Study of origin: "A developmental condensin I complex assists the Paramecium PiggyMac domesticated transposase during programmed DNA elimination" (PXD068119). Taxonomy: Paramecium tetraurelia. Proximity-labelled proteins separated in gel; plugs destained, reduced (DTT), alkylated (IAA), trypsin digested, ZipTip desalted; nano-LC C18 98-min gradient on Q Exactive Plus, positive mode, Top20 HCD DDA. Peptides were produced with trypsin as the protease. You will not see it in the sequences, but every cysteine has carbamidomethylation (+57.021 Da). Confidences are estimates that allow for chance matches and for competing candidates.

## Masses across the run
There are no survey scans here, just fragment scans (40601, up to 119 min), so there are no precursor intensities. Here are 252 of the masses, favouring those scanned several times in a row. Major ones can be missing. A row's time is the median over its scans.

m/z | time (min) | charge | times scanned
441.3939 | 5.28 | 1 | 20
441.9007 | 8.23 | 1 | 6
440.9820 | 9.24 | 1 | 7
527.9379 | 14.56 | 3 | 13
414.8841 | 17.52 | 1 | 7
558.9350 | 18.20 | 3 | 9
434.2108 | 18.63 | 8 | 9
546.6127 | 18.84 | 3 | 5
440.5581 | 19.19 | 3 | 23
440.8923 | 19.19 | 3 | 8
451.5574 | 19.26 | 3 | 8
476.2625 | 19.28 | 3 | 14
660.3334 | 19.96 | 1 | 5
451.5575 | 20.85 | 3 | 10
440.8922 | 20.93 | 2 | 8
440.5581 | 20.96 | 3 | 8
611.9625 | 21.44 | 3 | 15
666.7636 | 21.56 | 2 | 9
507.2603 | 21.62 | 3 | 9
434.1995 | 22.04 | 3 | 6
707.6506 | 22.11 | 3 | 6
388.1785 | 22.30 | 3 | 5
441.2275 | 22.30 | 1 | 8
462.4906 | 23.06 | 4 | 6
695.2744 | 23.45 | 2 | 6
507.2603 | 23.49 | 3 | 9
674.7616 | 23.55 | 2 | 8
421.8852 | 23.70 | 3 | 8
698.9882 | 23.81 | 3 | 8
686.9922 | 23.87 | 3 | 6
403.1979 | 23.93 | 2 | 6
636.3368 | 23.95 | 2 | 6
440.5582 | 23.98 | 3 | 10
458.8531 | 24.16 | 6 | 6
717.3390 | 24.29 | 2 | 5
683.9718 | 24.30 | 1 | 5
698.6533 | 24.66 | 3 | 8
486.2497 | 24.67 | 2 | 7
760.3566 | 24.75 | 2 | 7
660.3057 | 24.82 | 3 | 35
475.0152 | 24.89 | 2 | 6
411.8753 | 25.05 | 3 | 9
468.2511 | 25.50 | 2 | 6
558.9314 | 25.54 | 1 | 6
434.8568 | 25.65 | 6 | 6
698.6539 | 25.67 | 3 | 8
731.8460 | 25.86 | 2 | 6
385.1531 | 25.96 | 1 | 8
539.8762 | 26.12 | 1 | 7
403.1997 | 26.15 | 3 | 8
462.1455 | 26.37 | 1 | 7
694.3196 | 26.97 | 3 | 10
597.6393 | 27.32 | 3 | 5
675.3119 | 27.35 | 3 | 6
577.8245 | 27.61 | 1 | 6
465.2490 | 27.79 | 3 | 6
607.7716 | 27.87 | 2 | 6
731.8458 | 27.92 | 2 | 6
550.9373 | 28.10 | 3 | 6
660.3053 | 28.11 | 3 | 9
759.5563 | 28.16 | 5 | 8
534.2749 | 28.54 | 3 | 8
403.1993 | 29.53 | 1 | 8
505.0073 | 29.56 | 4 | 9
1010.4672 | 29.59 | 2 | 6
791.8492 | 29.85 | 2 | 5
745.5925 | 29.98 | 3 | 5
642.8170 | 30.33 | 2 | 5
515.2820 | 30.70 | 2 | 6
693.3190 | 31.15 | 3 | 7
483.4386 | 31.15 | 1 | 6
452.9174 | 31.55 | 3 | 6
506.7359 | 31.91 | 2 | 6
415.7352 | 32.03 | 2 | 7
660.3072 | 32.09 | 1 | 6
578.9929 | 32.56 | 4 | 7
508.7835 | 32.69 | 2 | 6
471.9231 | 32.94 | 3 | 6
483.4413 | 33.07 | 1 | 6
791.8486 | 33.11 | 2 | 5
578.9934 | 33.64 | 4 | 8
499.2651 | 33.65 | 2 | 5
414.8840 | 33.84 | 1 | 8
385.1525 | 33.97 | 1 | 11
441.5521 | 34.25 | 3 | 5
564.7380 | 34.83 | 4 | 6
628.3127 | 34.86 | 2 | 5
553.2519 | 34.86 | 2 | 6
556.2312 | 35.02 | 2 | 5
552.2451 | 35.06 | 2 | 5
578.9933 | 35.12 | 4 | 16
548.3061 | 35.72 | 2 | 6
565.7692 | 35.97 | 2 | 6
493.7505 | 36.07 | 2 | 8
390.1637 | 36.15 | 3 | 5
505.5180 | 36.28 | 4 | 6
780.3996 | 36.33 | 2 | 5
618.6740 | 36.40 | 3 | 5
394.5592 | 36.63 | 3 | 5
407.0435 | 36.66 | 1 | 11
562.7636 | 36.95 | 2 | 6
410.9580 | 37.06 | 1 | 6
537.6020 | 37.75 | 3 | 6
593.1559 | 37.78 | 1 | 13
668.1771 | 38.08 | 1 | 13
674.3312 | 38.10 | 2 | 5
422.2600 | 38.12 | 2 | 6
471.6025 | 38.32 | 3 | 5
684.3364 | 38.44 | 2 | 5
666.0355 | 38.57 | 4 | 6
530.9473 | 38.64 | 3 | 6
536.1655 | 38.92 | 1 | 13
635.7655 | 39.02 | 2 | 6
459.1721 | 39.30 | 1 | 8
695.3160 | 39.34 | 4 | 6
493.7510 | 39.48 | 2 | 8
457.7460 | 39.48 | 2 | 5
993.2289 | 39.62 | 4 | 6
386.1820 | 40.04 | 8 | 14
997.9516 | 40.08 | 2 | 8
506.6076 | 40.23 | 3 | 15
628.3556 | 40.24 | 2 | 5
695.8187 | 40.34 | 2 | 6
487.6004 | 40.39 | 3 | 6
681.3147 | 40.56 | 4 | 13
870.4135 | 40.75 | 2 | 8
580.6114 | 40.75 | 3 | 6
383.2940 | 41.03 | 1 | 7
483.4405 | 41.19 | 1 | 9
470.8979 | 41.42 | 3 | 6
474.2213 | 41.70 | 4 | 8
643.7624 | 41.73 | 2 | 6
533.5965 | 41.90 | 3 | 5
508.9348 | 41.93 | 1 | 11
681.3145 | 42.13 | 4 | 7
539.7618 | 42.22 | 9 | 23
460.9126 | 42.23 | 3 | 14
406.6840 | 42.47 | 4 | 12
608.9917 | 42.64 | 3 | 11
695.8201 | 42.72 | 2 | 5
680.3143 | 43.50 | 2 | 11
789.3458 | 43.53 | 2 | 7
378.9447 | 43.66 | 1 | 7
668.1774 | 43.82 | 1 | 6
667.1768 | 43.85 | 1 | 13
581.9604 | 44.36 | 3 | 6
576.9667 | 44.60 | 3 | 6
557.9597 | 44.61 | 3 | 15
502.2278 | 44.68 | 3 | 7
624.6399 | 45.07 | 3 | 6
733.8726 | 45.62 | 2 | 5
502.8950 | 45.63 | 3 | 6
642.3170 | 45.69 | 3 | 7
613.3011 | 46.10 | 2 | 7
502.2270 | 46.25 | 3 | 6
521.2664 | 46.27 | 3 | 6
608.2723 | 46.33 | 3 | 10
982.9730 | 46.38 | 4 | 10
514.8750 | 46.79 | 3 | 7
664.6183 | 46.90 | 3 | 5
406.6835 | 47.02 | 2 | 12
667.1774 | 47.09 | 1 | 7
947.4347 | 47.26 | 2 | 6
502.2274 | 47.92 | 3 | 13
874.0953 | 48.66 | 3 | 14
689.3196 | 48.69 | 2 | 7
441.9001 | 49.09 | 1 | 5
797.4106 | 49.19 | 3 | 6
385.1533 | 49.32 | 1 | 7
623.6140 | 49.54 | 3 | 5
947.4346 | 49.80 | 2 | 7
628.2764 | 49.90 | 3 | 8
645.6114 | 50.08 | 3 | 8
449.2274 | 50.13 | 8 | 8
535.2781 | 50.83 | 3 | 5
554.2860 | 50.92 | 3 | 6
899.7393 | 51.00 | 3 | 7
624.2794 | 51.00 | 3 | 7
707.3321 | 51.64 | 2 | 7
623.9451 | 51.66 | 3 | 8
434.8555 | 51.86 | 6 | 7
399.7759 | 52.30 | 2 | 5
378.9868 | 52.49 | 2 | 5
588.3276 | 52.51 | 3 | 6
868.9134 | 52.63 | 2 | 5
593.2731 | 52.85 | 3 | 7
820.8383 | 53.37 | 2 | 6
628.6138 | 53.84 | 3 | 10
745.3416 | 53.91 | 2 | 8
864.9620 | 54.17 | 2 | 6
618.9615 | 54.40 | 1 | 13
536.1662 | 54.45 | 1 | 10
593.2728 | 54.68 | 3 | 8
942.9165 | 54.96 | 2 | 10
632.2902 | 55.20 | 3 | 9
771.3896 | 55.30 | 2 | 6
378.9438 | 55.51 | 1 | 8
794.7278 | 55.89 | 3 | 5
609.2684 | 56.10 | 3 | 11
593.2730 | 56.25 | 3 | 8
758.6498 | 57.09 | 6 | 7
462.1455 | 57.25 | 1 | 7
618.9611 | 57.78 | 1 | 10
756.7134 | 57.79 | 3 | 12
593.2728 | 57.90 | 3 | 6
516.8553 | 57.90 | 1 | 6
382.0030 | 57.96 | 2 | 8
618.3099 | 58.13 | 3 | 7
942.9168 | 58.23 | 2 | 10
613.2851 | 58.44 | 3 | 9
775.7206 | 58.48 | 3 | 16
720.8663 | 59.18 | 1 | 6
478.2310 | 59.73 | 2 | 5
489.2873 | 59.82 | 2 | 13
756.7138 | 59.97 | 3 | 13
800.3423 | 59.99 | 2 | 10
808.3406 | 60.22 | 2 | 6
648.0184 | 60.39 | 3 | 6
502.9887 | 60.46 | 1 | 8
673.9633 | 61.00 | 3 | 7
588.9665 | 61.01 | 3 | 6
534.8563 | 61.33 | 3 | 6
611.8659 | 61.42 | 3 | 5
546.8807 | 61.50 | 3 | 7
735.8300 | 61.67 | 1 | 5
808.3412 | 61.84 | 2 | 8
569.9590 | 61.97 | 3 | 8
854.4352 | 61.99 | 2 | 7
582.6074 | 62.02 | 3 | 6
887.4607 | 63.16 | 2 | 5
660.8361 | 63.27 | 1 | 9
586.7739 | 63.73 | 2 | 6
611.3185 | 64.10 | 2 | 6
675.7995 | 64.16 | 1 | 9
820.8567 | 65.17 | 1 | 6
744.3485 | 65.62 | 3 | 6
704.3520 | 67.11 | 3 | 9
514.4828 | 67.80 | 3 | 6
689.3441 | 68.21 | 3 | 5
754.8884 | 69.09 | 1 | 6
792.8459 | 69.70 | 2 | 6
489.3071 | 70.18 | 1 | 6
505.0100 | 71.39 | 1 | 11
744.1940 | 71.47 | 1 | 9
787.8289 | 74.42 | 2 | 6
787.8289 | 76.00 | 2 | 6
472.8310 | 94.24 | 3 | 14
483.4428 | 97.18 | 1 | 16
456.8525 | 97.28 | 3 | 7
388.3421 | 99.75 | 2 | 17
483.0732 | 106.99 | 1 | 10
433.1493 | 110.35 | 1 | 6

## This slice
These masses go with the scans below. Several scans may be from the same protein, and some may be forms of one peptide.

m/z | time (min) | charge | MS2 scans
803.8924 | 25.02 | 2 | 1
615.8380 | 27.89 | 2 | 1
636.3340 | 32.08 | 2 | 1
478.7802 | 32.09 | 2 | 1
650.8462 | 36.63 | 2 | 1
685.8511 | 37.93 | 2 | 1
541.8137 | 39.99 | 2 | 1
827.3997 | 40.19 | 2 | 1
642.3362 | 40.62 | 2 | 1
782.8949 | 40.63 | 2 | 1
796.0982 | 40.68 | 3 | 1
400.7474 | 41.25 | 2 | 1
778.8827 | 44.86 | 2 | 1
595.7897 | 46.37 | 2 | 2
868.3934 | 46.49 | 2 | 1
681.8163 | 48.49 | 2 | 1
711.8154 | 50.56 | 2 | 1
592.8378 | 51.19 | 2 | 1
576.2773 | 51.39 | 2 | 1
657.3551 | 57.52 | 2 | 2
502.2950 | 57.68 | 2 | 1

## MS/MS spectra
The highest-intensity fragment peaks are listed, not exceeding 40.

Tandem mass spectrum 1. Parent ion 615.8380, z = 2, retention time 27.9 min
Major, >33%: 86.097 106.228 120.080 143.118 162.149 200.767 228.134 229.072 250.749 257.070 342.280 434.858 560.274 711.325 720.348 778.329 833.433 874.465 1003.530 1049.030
Explained peaks:
720.348: y7
833.433: y8 +L
1003.530: y10 +AV
228.134: b2 +QV
86.097: Imm-L/I
Plausible peptides:
1. QVAVLGAETQSK 0.70
2. another sequence or form 0.30

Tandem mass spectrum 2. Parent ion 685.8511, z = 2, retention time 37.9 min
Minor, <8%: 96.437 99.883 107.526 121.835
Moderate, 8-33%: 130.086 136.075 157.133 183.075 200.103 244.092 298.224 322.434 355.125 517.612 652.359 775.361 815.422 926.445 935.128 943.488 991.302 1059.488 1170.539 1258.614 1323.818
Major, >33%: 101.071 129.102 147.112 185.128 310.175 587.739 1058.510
Explained peaks:
147.112: y1 +K
310.175: y2 +Y
652.359: y5 +TQI
815.422: y6 +Y
943.488: y7 +Q
1058.510: y8 +D
185.128: b2 +IA
129.102: y1-H2O
130.086: y1-NH3
157.133: a2
200.103: int(AQ)
244.092: int(QD)
101.071: Imm-Q
136.075: Imm-Y
Plausible peptides:
1. IAQDQYTQIYK 0.99

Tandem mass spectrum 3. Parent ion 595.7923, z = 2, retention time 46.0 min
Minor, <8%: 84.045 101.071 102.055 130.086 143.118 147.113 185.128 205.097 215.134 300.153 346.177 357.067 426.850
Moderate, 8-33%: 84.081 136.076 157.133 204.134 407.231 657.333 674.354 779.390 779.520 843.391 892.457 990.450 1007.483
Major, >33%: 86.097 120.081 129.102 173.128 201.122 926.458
Explained peaks:
147.113: y1 +K
407.231: y3 +M(ox)L
657.333: y5 +SY
843.391: y7 +GE
990.450: y8 +F
201.122: b2 +TV
129.102: y1-H2O
130.086: y1-NH3
779.390: y7-CH4SO
926.458: y8-CH4SO
173.128: a2
205.097: int(FG)
84.045: Imm-E-H2O
84.081: Imm-K-NH3
86.097: Imm-L/I
102.055: Imm-E
120.081: Imm-F
136.076: Imm-Y
Plausible peptides:
1. TVFGESYM(ox)LK 0.99

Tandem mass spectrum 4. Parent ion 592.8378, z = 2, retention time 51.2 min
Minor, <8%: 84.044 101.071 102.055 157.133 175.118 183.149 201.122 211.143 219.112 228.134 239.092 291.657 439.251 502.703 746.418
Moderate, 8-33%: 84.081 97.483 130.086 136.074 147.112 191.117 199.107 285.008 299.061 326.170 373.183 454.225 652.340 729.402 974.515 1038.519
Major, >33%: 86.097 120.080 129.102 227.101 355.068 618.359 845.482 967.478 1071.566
Explained peaks:
147.112: y1 +K
618.359: y5
746.418: y6 +Q
845.482: y7 +V
974.515: y8 +E
1071.566: y9 +P
211.143: b2 +IP
439.251: b4 +EV
129.102: y1-H2O
130.086: y1-NH3
183.149: a2
199.107: int(PE-CO)
227.101: int(PE)
228.134: int(VQ)
326.170: int(PEV)
373.183: int(QPF)
454.225: int(PEVQ)
84.044: Imm-E-H2O
84.081: Imm-K-NH3
86.097: Imm-L/I
101.071: Imm-Q
102.055: Imm-E
120.080: Imm-F
Plausible peptides:
1. IPEVQPFQVK 0.99

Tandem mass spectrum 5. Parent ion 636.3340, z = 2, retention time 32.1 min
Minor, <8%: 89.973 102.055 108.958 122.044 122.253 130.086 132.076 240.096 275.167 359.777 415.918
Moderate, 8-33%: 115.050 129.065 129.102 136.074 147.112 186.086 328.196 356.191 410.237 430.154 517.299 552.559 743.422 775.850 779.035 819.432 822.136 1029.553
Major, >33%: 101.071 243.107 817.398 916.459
Explained peaks:
147.112: y1 +K
275.167: y2 +Q
517.299: y4 +EI
817.398: y7 +NAD
916.459: y8 +V
1029.553: y9 +L
115.050: b2 +GG
243.107: b3 +Q
356.191: b4 +L
129.102: y1-H2O
130.086: y1-NH3
328.196: a4
186.086: int(GQ)
430.154: int(NADE)
101.071: Imm-Q
102.055: Imm-E
Plausible peptides:
1. GGQLVNADEIQK 0.99

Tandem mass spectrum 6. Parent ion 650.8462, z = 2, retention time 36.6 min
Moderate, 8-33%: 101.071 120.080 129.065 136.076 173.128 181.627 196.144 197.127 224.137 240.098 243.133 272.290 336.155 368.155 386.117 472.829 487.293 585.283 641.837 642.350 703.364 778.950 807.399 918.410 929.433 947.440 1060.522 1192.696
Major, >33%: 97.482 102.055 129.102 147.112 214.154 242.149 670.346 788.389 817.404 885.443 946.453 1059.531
Explained peaks:
487.293: y5
703.364: y7 +TD
817.404: y8 +N
946.453: y9 +E
1059.531: y10 +L
242.149: b2 +QI
885.443: b8
585.283: y6-NH3
929.433: y9-NH3
224.137: b2-H2O
101.071: a1
214.154: a2
641.837: parent-H2O^2
129.065: int(AG)
243.133: int(LE)
102.055: Imm-E
Plausible peptides:
1. QILENTDAGIAR 0.99

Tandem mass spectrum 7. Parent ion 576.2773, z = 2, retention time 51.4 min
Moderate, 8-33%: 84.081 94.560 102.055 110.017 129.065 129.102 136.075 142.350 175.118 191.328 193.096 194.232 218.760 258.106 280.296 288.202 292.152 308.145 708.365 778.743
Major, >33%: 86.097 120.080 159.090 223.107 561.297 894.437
Explained peaks:
175.118: y1 +R
288.202: y2 +I
561.297: y5 +GSE
708.365: y6 +F
894.437: y7 +W
258.106: b2 +EQ
102.055: a1
86.097: Imm-L/I
120.080: Imm-F
159.090: Imm-W
Plausible peptides:
1. EQWFGSEIR 0.85
2. another sequence or form 0.15

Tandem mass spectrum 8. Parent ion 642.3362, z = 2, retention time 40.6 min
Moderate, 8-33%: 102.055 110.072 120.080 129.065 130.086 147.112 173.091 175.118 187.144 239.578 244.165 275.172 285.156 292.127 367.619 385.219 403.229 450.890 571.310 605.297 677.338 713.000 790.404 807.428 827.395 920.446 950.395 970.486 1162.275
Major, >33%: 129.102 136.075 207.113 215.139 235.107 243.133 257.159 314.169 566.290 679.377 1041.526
Explained peaks:
147.112: y1 +K
275.172: y2 +Q
403.229: y3 +Q
566.290: y4 +Y
679.377: y5 +L
807.428: y6 +Q
970.486: y7 +Y
1041.526: y8 +A
243.133: b2 +IE
314.169: b3 +A
605.297: b5 +YQ
129.102: y1-H2O
130.086: y1-NH3
257.159: y2-H2O
385.219: y3-H2O
790.404: y6-NH3
215.139: a2
207.113: int(AY-CO)
235.107: int(AY)
292.127: int(YQ)
102.055: Imm-E
136.075: Imm-Y
Plausible peptides:
1. IEAYQLYQQK 0.99

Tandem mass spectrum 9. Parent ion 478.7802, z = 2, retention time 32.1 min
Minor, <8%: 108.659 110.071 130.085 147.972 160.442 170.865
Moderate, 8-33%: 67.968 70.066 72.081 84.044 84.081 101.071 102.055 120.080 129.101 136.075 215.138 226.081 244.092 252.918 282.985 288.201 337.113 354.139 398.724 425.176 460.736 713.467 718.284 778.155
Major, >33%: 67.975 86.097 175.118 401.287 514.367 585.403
Explained peaks:
175.118: y1 +R
288.201: y2 +I
401.287: y3 +L
514.367: y4 +I
585.403: y5 +A
713.467: y6 +Q
244.092: b2 +EN
226.081: b2-H2O
354.139: b3-H2O
425.176: b4-H2O
102.055: a1
84.044: Imm-E-H2O
86.097: Imm-L/I
101.071: Imm-Q
Plausible peptides:
1. ENQAILIR 0.99

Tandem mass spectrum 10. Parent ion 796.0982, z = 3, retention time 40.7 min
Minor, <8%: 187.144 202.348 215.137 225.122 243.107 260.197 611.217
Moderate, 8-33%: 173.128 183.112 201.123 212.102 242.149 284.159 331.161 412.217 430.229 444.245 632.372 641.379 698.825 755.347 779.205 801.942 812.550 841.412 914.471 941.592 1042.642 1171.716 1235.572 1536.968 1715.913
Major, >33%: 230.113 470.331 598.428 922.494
Explained peaks:
260.197: y2 +LK
187.144: y3^2 +I
470.331: y4 +P
598.428: y5 +K
812.550: y7 +TI
941.592: y8 +E
1042.642: y9 +T
1715.913: y15
922.494: y16^2 +Q
201.123: b2 +VT
430.229: b4 +TQ
641.379: y11-NH3^2
183.112: b2-H2O
284.159: b3-H2O
412.217: b4-H2O
173.128: a2
212.102: int(TQ-H2O)
215.137: int(TI)
230.113: int(TQ)
242.149: int(QI)
243.107: int(QN)
331.161: int(TTQ)
444.245: int(TTQI)
Plausible peptides:
1. VTTQIQNSSEQQTETIKPILK 0.99

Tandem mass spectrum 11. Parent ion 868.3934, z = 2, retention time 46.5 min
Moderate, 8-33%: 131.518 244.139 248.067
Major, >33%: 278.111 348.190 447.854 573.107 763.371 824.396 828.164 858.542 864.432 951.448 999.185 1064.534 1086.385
Explained peaks:
763.371: y6
864.432: y7 +T
951.448: y8 +S
1064.534: y9 +L
248.067: b2 +SC
278.111: int(NY)
Plausible peptides:
1. SCNFYLSTPNQNYK 0.90

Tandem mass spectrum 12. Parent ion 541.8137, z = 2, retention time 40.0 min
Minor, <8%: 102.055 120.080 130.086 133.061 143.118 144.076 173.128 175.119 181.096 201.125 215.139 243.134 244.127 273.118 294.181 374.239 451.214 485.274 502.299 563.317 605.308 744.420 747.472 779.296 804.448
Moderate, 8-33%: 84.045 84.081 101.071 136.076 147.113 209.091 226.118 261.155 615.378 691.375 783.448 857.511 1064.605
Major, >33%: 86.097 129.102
Explained peaks:
147.113: y1 +K
261.155: y2 +N
374.239: y3 +I
502.299: y4 +Q
615.378: y5 +L
744.420: y6 +E
857.511: y7 +I
226.118: b2 +QP
129.102: y1-H2O
130.086: y1-NH3
244.127: y2-NH3
485.274: y4-NH3
209.091: b2-NH3
451.214: b4-NH3
563.317: b5-H2O
691.375: b6-H2O
101.071: a1
215.139: int(IE-CO)
243.134: int(IE)
84.045: Imm-E-H2O
84.081: Imm-K-NH3
86.097: Imm-L/I
102.055: Imm-E
Plausible peptides:
1. QPIELQINK 0.99

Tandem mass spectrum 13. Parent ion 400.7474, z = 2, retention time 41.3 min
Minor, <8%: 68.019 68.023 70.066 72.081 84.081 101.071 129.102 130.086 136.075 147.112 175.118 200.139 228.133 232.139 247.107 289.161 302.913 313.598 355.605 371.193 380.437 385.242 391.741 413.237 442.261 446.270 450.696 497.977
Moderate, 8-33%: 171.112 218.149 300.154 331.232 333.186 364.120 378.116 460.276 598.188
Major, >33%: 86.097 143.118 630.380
Explained peaks:
147.112: y1 +K
218.149: y2 +A
331.232: y3 +I
460.276: y4 +E
630.380: y6 +GL
171.112: b2 +GL
228.133: b3 +G
129.102: y1-H2O
130.086: y1-NH3
442.261: y4-H2O
143.118: a2
200.139: a3
391.741: parent-H2O^2
300.154: int(GLE)
413.237: int(LGLE)
84.081: Imm-K-NH3
86.097: Imm-L/I
Plausible peptides:
1. GLGLEIAK 0.98

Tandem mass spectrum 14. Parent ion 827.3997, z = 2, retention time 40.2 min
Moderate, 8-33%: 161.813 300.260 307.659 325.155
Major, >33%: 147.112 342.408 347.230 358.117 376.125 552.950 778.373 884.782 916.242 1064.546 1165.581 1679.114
Explained peaks:
147.112: y1 +K
347.230: y3 +LS
1064.546: y9
1165.581: y10 +T
376.125: b3 +CSQ
358.117: b3-H2O
Plausible peptides:
1. CSQLTSQTQCILSK 0.90

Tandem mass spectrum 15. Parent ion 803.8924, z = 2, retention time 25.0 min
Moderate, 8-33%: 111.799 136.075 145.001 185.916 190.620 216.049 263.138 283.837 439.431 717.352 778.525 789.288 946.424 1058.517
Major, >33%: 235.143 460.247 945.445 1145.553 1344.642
Explained peaks:
460.247: y4
717.352: y6 +EQ
945.445: y8 +NN
1058.517: y9 +L
1145.553: y10 +S
1344.642: y12 +AQ
263.138: b2 +VY
235.143: a2
136.075: Imm-Y
Plausible peptides:
1. VYAQSLNNEQPSTR 0.90

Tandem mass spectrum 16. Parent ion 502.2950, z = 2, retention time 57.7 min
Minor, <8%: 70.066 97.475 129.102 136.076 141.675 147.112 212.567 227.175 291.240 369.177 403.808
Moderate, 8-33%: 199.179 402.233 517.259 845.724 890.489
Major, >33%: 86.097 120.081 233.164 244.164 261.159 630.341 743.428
Explained peaks:
147.112: y1 +K
244.164: y2 +P
402.233: y4 +SA
517.259: y5 +D
630.341: y6 +I
743.428: y7 +L
890.489: y8 +F
261.159: b2 +LF
129.102: y1-H2O
233.164: a2
199.179: int(LI-CO)
227.175: int(LI)
70.066: Imm-P
86.097: Imm-L/I
120.081: Imm-F
Plausible peptides:
1. LFLIDSAPK 0.99

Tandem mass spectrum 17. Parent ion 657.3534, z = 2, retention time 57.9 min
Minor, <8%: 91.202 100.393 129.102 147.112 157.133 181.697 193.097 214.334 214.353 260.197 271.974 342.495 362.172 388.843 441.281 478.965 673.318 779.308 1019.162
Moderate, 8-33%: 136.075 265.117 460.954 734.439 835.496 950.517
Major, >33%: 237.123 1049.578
Explained peaks:
147.112: y1 +K
260.197: y2 +L
734.439: y6
835.496: y7 +T
950.517: y8 +D
1049.578: y9 +V
265.117: b2 +TY
129.102: y1-H2O
237.123: a2
362.172: int(TPY)
136.075: Imm-Y
Plausible peptides:
1. TYVDTPYTILK 0.99

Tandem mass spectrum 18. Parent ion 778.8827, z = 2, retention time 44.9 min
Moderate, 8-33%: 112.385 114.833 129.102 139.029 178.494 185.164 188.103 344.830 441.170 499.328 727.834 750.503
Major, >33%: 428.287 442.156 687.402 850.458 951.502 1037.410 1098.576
Explained peaks:
428.287: y4
499.328: y5 +A
687.402: y7 +ST
850.458: y8 +Y
951.502: y9 +T
1098.576: y10 +F
129.102: y1-H2O
441.170: b5-H2O
442.156: b5-NH3
188.103: a2
Plausible peptides:
1. QSGADFTYSTAPIAK 0.90

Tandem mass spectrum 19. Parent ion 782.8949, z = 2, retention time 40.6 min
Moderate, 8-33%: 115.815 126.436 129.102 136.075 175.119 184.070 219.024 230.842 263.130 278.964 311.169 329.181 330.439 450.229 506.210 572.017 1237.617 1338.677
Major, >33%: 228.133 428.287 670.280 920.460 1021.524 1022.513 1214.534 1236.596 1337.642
Explained peaks:
175.119: y1 +R
450.229: y4 +STS
920.460: y8
1021.524: y9 +T
1236.596: y11 +SQ
1337.642: y12 +T
228.133: b2 +IN
329.181: b3 +T
311.169: b3-H2O
Plausible peptides:
1. INTSQTDEILSTSR 0.90

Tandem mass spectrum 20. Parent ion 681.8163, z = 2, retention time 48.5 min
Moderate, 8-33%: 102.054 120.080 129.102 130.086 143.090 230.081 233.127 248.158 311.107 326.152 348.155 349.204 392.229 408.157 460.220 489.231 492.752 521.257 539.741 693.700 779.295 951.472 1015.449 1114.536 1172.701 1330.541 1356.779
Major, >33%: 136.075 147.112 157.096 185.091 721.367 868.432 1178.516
Explained peaks:
147.112: y1 +K
248.158: y2 +T
349.204: y3 +T
521.257: y5 +GD
721.367: y7 +SI
868.432: y8 +F
1015.449: y9 +M(ox)
1178.516: y10 +Y
185.091: b2 +SP
348.155: b3 +Y
129.102: y1-H2O
130.086: y1-NH3
951.472: y9-CH4SO
1114.536: y10-CH4SO
157.096: a2
311.107: int(YM(ox))
408.157: int(PYM(ox))
120.080: Imm-F
136.075: Imm-Y
Plausible peptides:
1. SPYM(ox)FSIGDTTK 0.99

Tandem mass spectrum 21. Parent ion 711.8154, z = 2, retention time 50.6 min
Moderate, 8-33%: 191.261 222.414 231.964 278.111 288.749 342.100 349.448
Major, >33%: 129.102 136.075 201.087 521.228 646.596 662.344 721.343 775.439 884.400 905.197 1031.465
Explained peaks:
521.228: y5
721.343: y7 +SI
884.400: y8 +Y
1031.465: y9 +F
278.111: b2 +NY
136.075: Imm-Y
Plausible peptides:
1. NYNFYSISSDGR 0.90

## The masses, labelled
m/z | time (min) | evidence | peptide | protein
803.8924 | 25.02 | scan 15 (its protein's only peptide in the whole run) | VYAQSLNNEQPSTR | Uncharacterized protein (A0C1S4) (rests on one peptide)
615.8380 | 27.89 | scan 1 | QVAVLGAETQSK (uncertain) | E1 ubiquitin-activating enzyme (A0E0I6), if the peptide is right
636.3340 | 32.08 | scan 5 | GGQLVNADEIQK | WW domain-containing protein (A0BCT9)
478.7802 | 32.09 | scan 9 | ENQAILIR | Major vault protein (A0BGP9)
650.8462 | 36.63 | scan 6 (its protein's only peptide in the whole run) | QILENTDAGIAR | Short-chain dehydrogenase/reductase 3 (A0DCG9) (rests on one peptide)
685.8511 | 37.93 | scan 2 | IAQDQYTQIYK | PtRPB1
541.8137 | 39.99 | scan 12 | QPIELQINK | WW domain-containing protein (A0BCT9)
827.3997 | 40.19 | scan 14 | CSQLTSQTQCILSK | Mini antigen (A0EAU0)
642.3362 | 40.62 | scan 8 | IEAYQLYQQK | WW domain-containing protein (A0BCT9)
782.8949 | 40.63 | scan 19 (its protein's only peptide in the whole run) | INTSQTDEILSTSR | Uncharacterized protein (A0BLV1) (rests on one peptide)
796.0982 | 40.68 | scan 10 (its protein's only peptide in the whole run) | VTTQIQNSSEQQTETIKPILK | PHD-type domain-containing protein (A0BZ14) (rests on one peptide)
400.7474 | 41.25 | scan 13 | GLGLEIAK | E1 ubiquitin-activating enzyme (A0E0I6)
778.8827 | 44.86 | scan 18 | QSGADFTYSTAPIAK | PtRPB1
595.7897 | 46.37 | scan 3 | TVFGESYM(ox)LK | Major vault protein (A0BGP9)
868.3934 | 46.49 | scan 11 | SCNFYLSTPNQNYK | Mini antigen (A0EAU0)
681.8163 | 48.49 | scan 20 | SPYM(ox)FSIGDTTK | E1 ubiquitin-activating enzyme (A0E0I6)
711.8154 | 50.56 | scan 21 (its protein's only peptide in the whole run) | NYNFYSISSDGR | Uncharacterized protein (A0E3B2) (rests on one peptide)
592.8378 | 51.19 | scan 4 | IPEVQPFQVK | E1 ubiquitin-activating enzyme (A0E0I6)
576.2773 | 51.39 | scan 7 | EQWFGSEIR | PtRPB1
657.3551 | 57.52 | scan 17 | TYVDTPYTILK | PtRPB1
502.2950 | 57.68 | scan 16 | LFLIDSAPK | PtRPB1

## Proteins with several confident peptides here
- Scans 2, 7, 16, 17 and 18: 5 peptides of DNA-directed RNA polymerase subunit (PtRPB1, Q3SE61). These scans cover residues 3-17, 253-263, 908-916, 958-966 and 1324-1334 of its 1751 residues.
- Scans 3 and 9: 2 peptides of Major vault protein (GSPATT00028751001, A0BGP9). These scans cover residues 177-184 and 417-426 of its 837 residues.
- Scans 4, 13 and 20: 3 peptides of E1 ubiquitin-activating enzyme (GSPATT00021971001, A0E0I6). These scans cover residues 40-47, 230-241 and 841-850 of its 1032 residues. Scan 1 may belong here too.
- Scans 5, 8 and 12: 3 peptides of WW domain-containing protein (GSPATT00004450001, A0BCT9). These scans cover residues 82-91 and 124-144 of its 538 residues.
- Scans 11 and 14: 2 peptides of Mini antigen (GSPATT00025141001, A0EAU0). These scans cover residues 551-564 and 691-704 of its 767 residues.